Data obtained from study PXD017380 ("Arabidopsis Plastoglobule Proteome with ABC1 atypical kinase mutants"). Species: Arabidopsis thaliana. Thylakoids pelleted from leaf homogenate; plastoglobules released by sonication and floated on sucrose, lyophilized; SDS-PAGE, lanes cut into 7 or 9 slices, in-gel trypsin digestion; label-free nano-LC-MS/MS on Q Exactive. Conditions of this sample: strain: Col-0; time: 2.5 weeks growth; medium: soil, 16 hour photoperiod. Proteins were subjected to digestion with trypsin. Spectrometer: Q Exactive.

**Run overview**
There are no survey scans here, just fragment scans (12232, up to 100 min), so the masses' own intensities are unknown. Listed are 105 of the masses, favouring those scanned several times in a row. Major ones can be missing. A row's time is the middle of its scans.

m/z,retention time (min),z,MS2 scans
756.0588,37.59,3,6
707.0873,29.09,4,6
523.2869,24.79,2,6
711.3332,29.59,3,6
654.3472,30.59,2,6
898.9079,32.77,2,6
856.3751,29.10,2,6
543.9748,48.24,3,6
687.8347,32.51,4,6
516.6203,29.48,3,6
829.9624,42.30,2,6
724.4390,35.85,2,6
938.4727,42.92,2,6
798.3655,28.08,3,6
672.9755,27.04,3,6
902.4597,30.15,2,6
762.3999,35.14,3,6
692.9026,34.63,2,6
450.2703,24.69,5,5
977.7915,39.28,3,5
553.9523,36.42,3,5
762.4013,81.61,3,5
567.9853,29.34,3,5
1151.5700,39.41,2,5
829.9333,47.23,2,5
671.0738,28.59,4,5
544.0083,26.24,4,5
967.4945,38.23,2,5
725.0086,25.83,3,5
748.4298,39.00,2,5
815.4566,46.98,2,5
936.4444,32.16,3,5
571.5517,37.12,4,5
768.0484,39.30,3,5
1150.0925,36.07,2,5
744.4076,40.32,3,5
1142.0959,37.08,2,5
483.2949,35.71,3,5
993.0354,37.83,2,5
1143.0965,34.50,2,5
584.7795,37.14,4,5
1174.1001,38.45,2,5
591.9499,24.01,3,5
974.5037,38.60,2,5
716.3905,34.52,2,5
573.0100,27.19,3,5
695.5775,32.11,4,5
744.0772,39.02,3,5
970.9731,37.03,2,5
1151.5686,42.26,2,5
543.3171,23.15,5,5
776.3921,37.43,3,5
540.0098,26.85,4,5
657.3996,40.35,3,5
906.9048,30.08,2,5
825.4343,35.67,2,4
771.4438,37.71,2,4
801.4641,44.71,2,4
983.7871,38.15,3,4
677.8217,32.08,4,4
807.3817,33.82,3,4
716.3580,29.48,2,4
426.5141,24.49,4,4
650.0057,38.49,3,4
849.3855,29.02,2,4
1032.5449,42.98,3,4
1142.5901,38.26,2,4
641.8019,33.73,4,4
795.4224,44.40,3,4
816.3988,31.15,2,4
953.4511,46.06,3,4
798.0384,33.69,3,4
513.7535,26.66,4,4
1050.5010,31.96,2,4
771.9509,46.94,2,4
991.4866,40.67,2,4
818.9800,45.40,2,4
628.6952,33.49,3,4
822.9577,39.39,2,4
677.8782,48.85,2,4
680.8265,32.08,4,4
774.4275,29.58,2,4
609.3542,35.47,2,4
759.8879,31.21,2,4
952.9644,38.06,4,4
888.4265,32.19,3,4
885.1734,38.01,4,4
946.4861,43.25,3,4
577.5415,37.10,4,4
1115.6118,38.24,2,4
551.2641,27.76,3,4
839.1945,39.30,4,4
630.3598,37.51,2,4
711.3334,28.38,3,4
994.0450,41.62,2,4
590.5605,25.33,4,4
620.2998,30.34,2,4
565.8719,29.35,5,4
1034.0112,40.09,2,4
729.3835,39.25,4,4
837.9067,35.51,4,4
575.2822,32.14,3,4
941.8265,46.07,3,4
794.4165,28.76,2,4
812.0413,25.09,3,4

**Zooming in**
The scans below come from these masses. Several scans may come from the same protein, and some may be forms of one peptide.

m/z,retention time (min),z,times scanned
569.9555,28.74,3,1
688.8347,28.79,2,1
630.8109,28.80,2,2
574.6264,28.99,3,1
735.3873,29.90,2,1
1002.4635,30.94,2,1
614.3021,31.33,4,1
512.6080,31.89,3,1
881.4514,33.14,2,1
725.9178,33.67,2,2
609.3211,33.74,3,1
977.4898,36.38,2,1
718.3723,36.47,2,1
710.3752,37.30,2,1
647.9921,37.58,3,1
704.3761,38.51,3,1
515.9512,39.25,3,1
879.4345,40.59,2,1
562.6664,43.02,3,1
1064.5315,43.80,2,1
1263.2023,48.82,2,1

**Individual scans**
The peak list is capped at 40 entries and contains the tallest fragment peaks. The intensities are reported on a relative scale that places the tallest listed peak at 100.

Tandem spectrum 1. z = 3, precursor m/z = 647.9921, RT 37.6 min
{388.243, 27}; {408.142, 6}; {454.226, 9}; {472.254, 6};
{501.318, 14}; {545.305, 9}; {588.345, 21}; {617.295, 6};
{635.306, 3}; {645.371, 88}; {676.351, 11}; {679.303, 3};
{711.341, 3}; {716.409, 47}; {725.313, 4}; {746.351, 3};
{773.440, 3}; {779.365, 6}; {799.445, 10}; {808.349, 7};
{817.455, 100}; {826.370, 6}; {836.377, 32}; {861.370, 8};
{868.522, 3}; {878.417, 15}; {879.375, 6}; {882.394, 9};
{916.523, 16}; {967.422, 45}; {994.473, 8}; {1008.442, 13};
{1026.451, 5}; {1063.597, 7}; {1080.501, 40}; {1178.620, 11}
Putative peptide: AETVAYEDFVTAGSIAAAR
ID confidence: confident
Alternatives: none in contention
Protein: Obg-like ATPase 1 (ENGD-2, F4I3J0)
Fragment ions: 408.142 internal-YED; 454.226 b5-H2O; 501.318 y5; 588.345 y6; 617.295 b6-H2O; 635.306 b6; 645.371 y7; 716.409 y8; 799.445 y9-H2O; 817.455 y9; 861.370 b8-H2O; 879.375 b8; 916.523 y10; 1008.442 b9-H2O; 1026.451 b9; 1063.597 y11; 1178.620 y12

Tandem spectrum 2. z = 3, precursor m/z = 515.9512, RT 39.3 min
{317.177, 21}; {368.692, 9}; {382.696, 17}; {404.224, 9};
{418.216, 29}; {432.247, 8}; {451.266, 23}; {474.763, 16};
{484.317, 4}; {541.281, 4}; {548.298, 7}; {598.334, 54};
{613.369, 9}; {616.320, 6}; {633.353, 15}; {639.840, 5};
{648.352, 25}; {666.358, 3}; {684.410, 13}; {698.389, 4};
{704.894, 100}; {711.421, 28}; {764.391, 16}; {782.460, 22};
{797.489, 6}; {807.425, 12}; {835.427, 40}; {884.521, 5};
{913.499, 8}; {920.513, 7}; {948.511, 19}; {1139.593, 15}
Putative peptide: HLRPEMALFYLR
ID confidence: confident
Alternatives: none in contention
Protein: 3-isopropylmalate dehydrogenase 1, chloroplastic (IMDH1, Q9FMT1)
Fragment ions: 317.177 b5++; 382.696 b6++; 418.216 b7++; 451.266 y3; 474.763 b8++; 548.298 b9++; 598.334 y4; 616.320 b5-NH3; 633.353 b5; 639.840 y10-NH3++; 648.352 y10++; 704.894 y11++; 711.421 y5; 764.391 b6; 782.460 y6; 835.427 b7; 913.499 y7; 920.513 a8; 948.511 b8; 1139.593 y9

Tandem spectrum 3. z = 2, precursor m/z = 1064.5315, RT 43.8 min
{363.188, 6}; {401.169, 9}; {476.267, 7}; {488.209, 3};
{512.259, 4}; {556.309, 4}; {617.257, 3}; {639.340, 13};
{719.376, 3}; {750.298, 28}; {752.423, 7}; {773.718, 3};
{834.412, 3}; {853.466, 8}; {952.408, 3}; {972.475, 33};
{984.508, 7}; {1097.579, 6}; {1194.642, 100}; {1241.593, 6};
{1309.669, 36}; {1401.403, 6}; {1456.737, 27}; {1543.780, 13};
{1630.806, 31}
Putative peptide: ALPSESSFDPLMTLYLTDK
ID confidence: confident
Alternatives: none in contention
Protein: Dihydroorotase, mitochondrial (PYR4, O04904)
Fragment ions: 363.188 y3; 401.169 internal-PSES; 476.267 y4; 639.340 y5; 719.376 internal-PLMTLY; 752.423 y6; 853.466 y7; 972.475 y17++; 984.508 y8; 1097.579 y9; 1194.642 y10; 1309.669 y11; 1456.737 y12; 1543.780 y13; 1630.806 y14

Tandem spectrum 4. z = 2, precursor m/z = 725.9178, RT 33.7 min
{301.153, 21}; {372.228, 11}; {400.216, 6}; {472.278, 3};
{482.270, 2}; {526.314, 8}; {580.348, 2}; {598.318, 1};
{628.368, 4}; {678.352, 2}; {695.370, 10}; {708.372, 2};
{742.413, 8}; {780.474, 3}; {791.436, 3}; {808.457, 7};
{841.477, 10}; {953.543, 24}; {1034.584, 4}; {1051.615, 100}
Putative peptide: VSNVPIVNGVDLPK
ID confidence: fairly confident
Alternatives: none in contention
Protein: Pyruvate, phosphate dikinase regulatory protein 1, chloroplastic (RP1, O49562)
Fragment ions: 301.153 b3; 372.228 a4; 400.216 b4; 472.278 y4; 526.314 y10++; 580.348 internal-PIVNGV; 628.368 y6; 742.413 y7; 841.477 y8; 1034.584 y10-NH3; 1051.615 y10

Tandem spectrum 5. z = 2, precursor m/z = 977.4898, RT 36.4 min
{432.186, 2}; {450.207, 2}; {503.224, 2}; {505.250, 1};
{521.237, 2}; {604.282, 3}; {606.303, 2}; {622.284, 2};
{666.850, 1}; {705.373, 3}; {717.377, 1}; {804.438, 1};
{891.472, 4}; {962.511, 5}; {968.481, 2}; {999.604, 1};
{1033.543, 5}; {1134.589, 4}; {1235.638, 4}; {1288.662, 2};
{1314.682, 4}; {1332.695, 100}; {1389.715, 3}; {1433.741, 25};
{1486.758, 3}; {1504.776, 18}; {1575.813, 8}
Putative peptide: SSGFAATPTTAASVVTGSWR
ID confidence: confident
Alternatives: none in contention
Protein: N-acyl-aliphatic-L-amino acid amidohydrolase (F20D10.340, Q9SZM2)
Fragment ions: 432.186 b5-H2O; 503.224 b6-H2O; 505.250 y4; 521.237 b6; 606.303 y5; 622.284 b7; 666.850 y13++; 705.373 y6; 717.377 y14++; 804.438 y7; 891.472 y8; 962.511 y9; 968.481 precursor-H2O++; 1033.543 y10; 1134.589 y11; 1235.638 y12; 1314.682 y13-H2O; 1332.695 y13; 1433.741 y14; 1486.758 y15-H2O; 1504.776 y15; 1575.813 y16

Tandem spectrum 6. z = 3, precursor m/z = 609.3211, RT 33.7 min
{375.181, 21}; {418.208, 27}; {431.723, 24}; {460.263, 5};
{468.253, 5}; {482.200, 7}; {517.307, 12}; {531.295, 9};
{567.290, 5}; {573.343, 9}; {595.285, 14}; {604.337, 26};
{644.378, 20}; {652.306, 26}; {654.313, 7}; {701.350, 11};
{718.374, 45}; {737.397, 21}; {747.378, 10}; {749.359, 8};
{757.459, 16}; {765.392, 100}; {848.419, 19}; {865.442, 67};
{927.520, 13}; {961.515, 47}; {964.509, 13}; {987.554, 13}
Putative peptide: GGTEHLGLPVFNSVAEAK
ID confidence: confident
Alternatives: none in contention
Protein: Succinate--CoA ligase [ADP-forming] subunit alpha-1, mitochondrial (At5g08300, P68209)
Fragment ions: 431.723 b9++; 482.200 b5; 517.307 y5; 567.290 a6; 595.285 b6; 604.337 y6; 652.306 b7; 701.350 y7-NH3; 718.374 y7; 737.397 a8; 747.378 b8-H2O; 765.392 b8; 848.419 y8-NH3; 865.442 y8; 961.515 b10; 964.509 y9

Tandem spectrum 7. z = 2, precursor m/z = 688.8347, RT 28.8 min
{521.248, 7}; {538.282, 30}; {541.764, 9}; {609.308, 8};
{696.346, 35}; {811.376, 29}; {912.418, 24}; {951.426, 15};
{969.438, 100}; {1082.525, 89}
Putative peptide: FFLGTDSAPHER
ID confidence: confident
Alternatives: none in contention
Protein: Dihydroorotase, mitochondrial (PYR4, O04904)
Fragment ions: 521.248 y4-NH3; 538.282 y4; 541.764 y10++; 609.308 y5; 696.346 y6; 811.376 y7; 912.418 y8; 951.426 y9-H2O; 969.438 y9; 1082.525 y10

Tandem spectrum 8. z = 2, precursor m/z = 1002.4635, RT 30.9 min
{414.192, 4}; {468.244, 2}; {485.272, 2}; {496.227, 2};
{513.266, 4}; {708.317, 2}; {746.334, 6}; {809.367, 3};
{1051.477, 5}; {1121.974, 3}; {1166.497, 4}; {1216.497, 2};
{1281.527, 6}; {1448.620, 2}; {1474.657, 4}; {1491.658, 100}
Putative peptide: ADLNVPLDDNQTTTDDTR
ID confidence: tentative
Alternatives: none in contention
Fragment ions: 485.272 a5; 513.266 b5; 708.317 y6; 746.334 y13++; 809.367 y7; 1051.477 y9; 1166.497 y10; 1281.527 y11; 1491.658 y13

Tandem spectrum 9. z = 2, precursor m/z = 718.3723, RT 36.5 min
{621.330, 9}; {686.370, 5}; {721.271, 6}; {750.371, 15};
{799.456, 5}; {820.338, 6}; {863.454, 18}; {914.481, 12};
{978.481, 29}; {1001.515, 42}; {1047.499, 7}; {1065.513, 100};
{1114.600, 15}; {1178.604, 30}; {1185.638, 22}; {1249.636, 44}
Putative peptide: SVALSDLEM(ox)EVVK
ID confidence: confident
Alternatives: none in contention
Protein: Obg-like ATPase 1 (ENGD-2, F4I3J0)
Fragment ions: 621.330 y5; 686.370 b7; 750.371 y6; 799.456 y7-CH4SO; 863.454 y7; 914.481 y8-CH4SO; 978.481 y8; 1001.515 y9-CH4SO; 1047.499 y9-H2O; 1065.513 y9; 1114.600 y10-CH4SO; 1178.604 y10; 1185.638 y11-CH4SO; 1249.636 y11

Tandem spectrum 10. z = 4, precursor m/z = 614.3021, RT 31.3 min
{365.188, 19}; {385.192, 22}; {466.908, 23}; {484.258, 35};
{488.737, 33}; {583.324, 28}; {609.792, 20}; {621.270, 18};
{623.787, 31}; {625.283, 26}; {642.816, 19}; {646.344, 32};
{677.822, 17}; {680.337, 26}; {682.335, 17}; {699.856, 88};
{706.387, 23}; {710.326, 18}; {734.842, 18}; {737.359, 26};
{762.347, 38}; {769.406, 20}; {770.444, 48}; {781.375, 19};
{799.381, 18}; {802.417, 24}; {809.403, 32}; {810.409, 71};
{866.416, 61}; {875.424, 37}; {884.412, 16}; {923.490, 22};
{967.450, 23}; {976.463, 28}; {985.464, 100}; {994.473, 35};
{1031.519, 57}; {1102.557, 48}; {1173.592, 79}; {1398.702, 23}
Putative peptide: AWTIHAGM(ox)TAPQAAGVIHSDFEK
ID confidence: fairly confident
Alternatives: none in contention
Protein: Obg-like ATPase 1 (ENGD-2, F4I3J0)
Fragment ions: 466.908 y13+++; 625.283 y5; 642.816 y12-NH3++; 699.856 y13++; 762.347 y6; 781.375 b16-H2O++; 875.424 y7; 884.412 b8; 967.450 b9-H2O; 985.464 b9; 1031.519 y9; 1102.557 y10; 1173.592 y11; 1398.702 y13

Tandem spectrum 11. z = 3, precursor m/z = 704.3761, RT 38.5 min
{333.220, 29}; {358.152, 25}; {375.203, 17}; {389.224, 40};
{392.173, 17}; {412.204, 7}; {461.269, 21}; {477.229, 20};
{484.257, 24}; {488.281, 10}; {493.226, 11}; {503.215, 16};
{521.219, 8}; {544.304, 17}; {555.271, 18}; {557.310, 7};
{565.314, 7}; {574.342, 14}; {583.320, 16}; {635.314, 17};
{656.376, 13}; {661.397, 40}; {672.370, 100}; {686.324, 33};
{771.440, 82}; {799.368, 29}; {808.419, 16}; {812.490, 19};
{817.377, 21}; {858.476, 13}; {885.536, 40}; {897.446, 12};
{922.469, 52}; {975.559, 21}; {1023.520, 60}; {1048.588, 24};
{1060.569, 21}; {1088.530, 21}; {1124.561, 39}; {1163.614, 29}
Putative peptide: IFQVVSLAETTNM(ox)SLQSVK
ID confidence: confident
Alternatives: none in contention
Protein: N-acyl-aliphatic-L-amino acid amidohydrolase (F20D10.340, Q9SZM2)
Fragment ions: 333.220 y3; 375.203 internal-FQV; 389.224 b3; 461.269 y4; 488.281 b4; 656.376 b6-H2O; 661.397 y6; 808.419 y7; 858.476 y8-CH4SO; 922.469 y8; 1023.520 y9; 1060.569 y10-CH4SO; 1124.561 y10

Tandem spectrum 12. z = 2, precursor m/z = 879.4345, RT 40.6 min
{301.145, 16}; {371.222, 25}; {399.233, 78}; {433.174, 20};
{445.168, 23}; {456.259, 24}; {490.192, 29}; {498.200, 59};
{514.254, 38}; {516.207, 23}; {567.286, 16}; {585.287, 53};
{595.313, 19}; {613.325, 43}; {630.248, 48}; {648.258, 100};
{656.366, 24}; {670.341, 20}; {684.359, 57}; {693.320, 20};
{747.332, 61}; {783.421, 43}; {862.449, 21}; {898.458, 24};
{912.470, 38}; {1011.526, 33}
Putative peptide: VEGLVDAVDIVGTGGDGAN
ID confidence: fairly confident
Alternatives: none in contention
Protein: Anthranilate phosphoribosyltransferase, chloroplastic (PAT1, Q02166)
Fragment ions: 399.233 b4; 433.174 y5; 490.192 y6; 595.313 b6-H2O; 613.325 b6; 630.248 y8-H2O; 648.258 y8; 656.366 a7; 684.359 b7; 747.332 y9; 783.421 b8; 898.458 b9; 1011.526 b10

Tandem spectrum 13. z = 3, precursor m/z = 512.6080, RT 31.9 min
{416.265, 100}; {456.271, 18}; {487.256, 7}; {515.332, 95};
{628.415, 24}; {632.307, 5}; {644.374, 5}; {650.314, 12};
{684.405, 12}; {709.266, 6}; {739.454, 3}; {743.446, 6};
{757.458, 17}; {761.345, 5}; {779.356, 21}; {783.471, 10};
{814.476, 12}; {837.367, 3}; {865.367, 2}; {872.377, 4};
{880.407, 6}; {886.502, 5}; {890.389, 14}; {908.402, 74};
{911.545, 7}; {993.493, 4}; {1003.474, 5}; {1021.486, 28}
Putative peptide: AKGETYEEIVGLAR
ID confidence: fairly confident
Alternatives: none in contention
Protein: Anthranilate phosphoribosyltransferase, chloroplastic (PAT1, Q02166)
Fragment ions: 416.265 y4; 487.256 b5; 515.332 y5; 628.415 y6; 632.307 b6-H2O; 650.314 b6; 739.454 y7-H2O; 757.458 y7; 761.345 b7-H2O; 779.356 b7; 880.407 a8; 886.502 y8; 890.389 b8-H2O; 908.402 b8; 993.493 a9; 1003.474 b9-H2O; 1021.486 b9

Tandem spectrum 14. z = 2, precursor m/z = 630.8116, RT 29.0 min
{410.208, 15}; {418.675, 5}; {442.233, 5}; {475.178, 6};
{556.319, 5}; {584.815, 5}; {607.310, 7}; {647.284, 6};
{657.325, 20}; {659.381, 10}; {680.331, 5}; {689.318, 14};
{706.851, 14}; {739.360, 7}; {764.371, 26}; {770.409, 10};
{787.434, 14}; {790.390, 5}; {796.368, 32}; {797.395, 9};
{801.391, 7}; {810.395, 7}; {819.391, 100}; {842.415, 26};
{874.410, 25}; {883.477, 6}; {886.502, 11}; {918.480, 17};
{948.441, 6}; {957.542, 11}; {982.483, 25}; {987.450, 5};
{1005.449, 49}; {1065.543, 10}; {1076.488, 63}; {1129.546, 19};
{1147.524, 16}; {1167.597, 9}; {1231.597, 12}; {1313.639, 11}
Putative peptide: LAAGEPDFDTPK
ID confidence: confident
Alternatives: none in contention
Protein: Bifunctional aspartate aminotransferase and glutamate/aspartate-prephenate aminotransferase (PAT, Q9SIE1)
Fragment ions: 442.233 b5; 607.310 y5; 801.391 b8; 819.391 y7; 948.441 y8; 987.450 y9-H2O; 1005.449 y9; 1076.488 y10; 1147.524 y11

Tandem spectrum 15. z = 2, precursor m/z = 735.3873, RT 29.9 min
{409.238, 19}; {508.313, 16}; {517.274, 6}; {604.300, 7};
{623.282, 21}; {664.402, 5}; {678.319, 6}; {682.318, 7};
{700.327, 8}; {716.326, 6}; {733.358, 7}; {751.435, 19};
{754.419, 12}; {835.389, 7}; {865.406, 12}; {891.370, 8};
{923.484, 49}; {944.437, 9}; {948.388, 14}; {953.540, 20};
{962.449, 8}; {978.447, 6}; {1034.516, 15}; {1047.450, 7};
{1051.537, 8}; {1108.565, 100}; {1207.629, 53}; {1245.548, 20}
Putative peptide: VYVGQGDSGVVYVK
ID confidence: confident
Alternatives: none in contention
Protein: Jacalin-related lectin 35 (JAL35, O04309)
Fragment ions: 409.238 y3; 508.313 y4; 517.274 y10-H2O++; 604.300 b6; 664.402 y6; 751.435 y7; 923.484 y9; 944.437 b10-H2O; 962.449 b10; 1034.516 y10-NH3; 1051.537 y10; 1108.565 y11; 1207.629 y12

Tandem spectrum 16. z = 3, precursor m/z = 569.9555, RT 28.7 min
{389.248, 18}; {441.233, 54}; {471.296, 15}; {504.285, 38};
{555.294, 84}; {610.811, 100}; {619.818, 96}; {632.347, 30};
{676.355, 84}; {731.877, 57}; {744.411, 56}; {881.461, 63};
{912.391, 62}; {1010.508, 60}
Putative peptide: NNQLEVEHC(cam)LINPK
ID confidence: confident
Alternatives: none in contention
Protein: N-acyl-aliphatic-L-amino acid amidohydrolase (F20D10.340, Q9SZM2)
Fragment ions: 441.233 y7++; 471.296 y4; 555.294 y9++; 610.811 y10-H2O++; 619.818 y10++; 676.355 y11++; 731.877 y12-NH3++; 744.411 y6; 881.461 y7; 1010.508 y8

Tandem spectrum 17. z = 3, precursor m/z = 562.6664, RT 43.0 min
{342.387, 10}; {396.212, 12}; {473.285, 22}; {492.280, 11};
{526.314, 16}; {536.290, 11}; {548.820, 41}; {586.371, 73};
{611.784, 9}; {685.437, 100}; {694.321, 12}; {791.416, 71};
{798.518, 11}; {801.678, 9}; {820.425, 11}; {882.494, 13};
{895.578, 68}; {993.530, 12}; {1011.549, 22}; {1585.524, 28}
Putative peptide: VFGLM(ox)INPLVLQGIR
ID confidence: fairly confident
Alternatives: none in contention
Protein: Pyruvate, phosphate dikinase regulatory protein 1, chloroplastic (RP1, O49562)
Fragment ions: 473.285 y4; 586.371 y5; 685.437 y6; 791.416 b7; 798.518 y7; 895.578 y8

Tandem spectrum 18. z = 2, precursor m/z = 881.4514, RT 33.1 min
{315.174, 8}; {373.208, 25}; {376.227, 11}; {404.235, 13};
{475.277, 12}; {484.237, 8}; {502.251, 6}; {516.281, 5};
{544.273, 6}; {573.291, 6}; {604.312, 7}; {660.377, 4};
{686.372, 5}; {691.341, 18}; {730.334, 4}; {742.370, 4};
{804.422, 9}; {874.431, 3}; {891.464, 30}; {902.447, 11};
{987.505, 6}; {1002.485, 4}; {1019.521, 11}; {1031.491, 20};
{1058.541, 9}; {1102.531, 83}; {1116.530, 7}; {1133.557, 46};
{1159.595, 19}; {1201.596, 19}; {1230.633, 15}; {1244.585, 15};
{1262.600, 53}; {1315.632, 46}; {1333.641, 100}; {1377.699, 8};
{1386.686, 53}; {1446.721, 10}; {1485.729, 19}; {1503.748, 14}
Putative peptide: IYVANVAETDLAEPEK
ID confidence: confident
Alternatives: none in contention
Protein: Obg-like ATPase 1 (ENGD-2, F4I3J0)
Fragment ions: 373.208 y3; 376.227 b3; 484.237 y4-H2O; 502.251 y4; 544.273 b5-NH3; 573.291 y5; 660.377 b6; 686.372 y6; 902.447 y8; 1031.491 y9; 1102.531 y10; 1201.596 y11; 1315.632 y12; 1386.686 y13; 1485.729 y14
Likely co-fragmented peptide: VSAGLAENQSLSEAWAK, charge 2, m/z 880.94; its peaks: 604.312 y5; 691.341 y6; 742.370 b8; 804.422 y7; 891.464 y8; 1019.521 y9; 1133.557 y10; 1262.600 y11; 1333.641 y12; 1446.721 y13; 1503.748 y14

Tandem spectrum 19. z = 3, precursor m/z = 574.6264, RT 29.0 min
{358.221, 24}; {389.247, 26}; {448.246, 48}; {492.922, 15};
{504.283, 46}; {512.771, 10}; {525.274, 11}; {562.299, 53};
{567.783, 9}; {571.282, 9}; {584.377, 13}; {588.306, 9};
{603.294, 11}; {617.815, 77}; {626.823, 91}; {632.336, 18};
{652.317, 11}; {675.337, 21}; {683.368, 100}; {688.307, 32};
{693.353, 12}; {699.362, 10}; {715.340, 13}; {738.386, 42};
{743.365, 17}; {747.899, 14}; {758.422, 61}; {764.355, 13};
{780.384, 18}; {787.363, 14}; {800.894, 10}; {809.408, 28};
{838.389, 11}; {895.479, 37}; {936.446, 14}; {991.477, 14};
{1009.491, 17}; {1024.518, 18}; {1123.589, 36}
Against scan 16, the neutral mass is about 14.01 Da heavier. Shifted by that mass, divided by the ion's charge: scan 16's y6 to 758.422, y7 to 895.479, y7++ to 448.246, y8 to 1024.518, y9++ to 562.299.
Putative peptide: NNQLEVEHC(pam)LINPK
ID confidence: fairly confident
Alternatives: none in contention
Protein: N-acyl-aliphatic-L-amino acid amidohydrolase (F20D10.340, Q9SZM2)
Fragment ions: 448.246 y7++; 512.771 y8++; 562.299 y9++; 584.377 y5; 617.815 y10-H2O++; 626.823 y10++; 683.368 y11++; 738.386 y12-H2O++; 758.422 y6; 895.479 y7; 1024.518 y8; 1123.589 y9

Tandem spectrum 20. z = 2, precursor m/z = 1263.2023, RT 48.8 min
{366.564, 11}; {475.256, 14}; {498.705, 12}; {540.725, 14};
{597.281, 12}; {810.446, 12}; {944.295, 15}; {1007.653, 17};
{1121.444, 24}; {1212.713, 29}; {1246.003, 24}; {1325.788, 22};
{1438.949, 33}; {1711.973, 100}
Putative peptide: VLSGESGAIADSLILNAAAALLVSNR
ID confidence: tentative
Alternatives: none in contention
Protein: Anthranilate phosphoribosyltransferase, chloroplastic (PAT1, Q02166), if the peptide is right
Fragment ions: 475.256 y4; 1212.713 y12; 1325.788 y13; 1711.973 y17

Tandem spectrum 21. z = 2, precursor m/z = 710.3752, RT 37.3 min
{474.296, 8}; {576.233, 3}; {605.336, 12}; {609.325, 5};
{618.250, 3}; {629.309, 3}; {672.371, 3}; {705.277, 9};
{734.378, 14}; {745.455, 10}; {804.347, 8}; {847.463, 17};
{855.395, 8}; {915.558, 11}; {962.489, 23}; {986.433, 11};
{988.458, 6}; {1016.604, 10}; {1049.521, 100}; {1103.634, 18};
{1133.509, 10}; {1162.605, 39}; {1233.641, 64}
Against scan 9, this peptide measures about 15.99 Da lighter. Moved by the same mass: scan 9's y5 to 605.336, y6 to 734.378, y7 to 847.463, y8 to 962.489, y9 to 1049.521.
Putative peptide: SVALSDLEMEVVK
ID confidence: confident
Alternatives: none in contention
Protein: Obg-like ATPase 1 (ENGD-2, F4I3J0)
Fragment ions: 474.296 y4; 605.336 y5; 734.378 y6; 847.463 y7; 962.489 y8; 1049.521 y9; 1162.605 y10; 1233.641 y11

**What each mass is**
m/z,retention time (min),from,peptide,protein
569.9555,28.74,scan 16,NNQLEVEHC(cam)LINPK,F20D10.340
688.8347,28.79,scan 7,FFLGTDSAPHER,PYR4
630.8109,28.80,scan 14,LAAGEPDFDTPK,PAT
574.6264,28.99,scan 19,NNQLEVEHC(pam)LINPK,F20D10.340
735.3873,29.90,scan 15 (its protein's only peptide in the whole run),VYVGQGDSGVVYVK,JAL35 (rests on one peptide)
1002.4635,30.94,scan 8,ADLNVPLDDNQTTTDDTR (only a guess),-
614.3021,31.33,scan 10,AWTIHAGM(ox)TAPQAAGVIHSDFEK,ENGD-2
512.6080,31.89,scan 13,AKGETYEEIVGLAR,PAT1
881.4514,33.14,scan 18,IYVANVAETDLAEPEK,ENGD-2
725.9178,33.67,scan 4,VSNVPIVNGVDLPK,RP1
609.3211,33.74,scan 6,GGTEHLGLPVFNSVAEAK,At5g08300
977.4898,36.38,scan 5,SSGFAATPTTAASVVTGSWR,F20D10.340
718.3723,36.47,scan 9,SVALSDLEM(ox)EVVK,ENGD-2
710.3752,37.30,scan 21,SVALSDLEMEVVK,ENGD-2
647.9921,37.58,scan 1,AETVAYEDFVTAGSIAAAR,ENGD-2
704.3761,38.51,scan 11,IFQVVSLAETTNM(ox)SLQSVK,F20D10.340
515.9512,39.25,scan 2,HLRPEMALFYLR,IMDH1
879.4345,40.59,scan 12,VEGLVDAVDIVGTGGDGAN,PAT1
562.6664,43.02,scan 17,VFGLM(ox)INPLVLQGIR,RP1
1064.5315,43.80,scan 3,ALPSESSFDPLMTLYLTDK,PYR4
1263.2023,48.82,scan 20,VLSGESGAIADSLILNAAAALLVSNR (uncertain),"PAT1, if the peptide is right"

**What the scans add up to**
- Scans 1, 9, 10, 18 and 21: 4 peptides of Obg-like ATPase 1 (ENGD-2, F4I3J0). These scans cover residues 235-247, 258-273, 350-372 and 377-395 of its 421 residues.
- Scans 3 and 7: 2 peptides of Dihydroorotase, mitochondrial (PYR4, O04904). These scans cover residues 93-111 and 275-286 of its 377 residues.
- Scans 4 and 17: 2 peptides of Pyruvate, phosphate dikinase regulatory protein 1, chloroplastic (RP1, O49562). These scans cover residues 289-302 and 312-326 of its 403 residues.
- Scans 5, 11, 16 and 19: 3 peptides of N-acyl-aliphatic-L-amino acid amidohydrolase (F20D10.340, Q9SZM2). These scans cover residues 568-581, 589-607 and 630-649 of its 753 residues.
- Scans 12 and 13: 2 peptides of Anthranilate phosphoribosyltransferase, chloroplastic (PAT1, Q02166). These scans cover residues 151-164 and 173-191 of its 444 residues. Scan 20 may belong here too.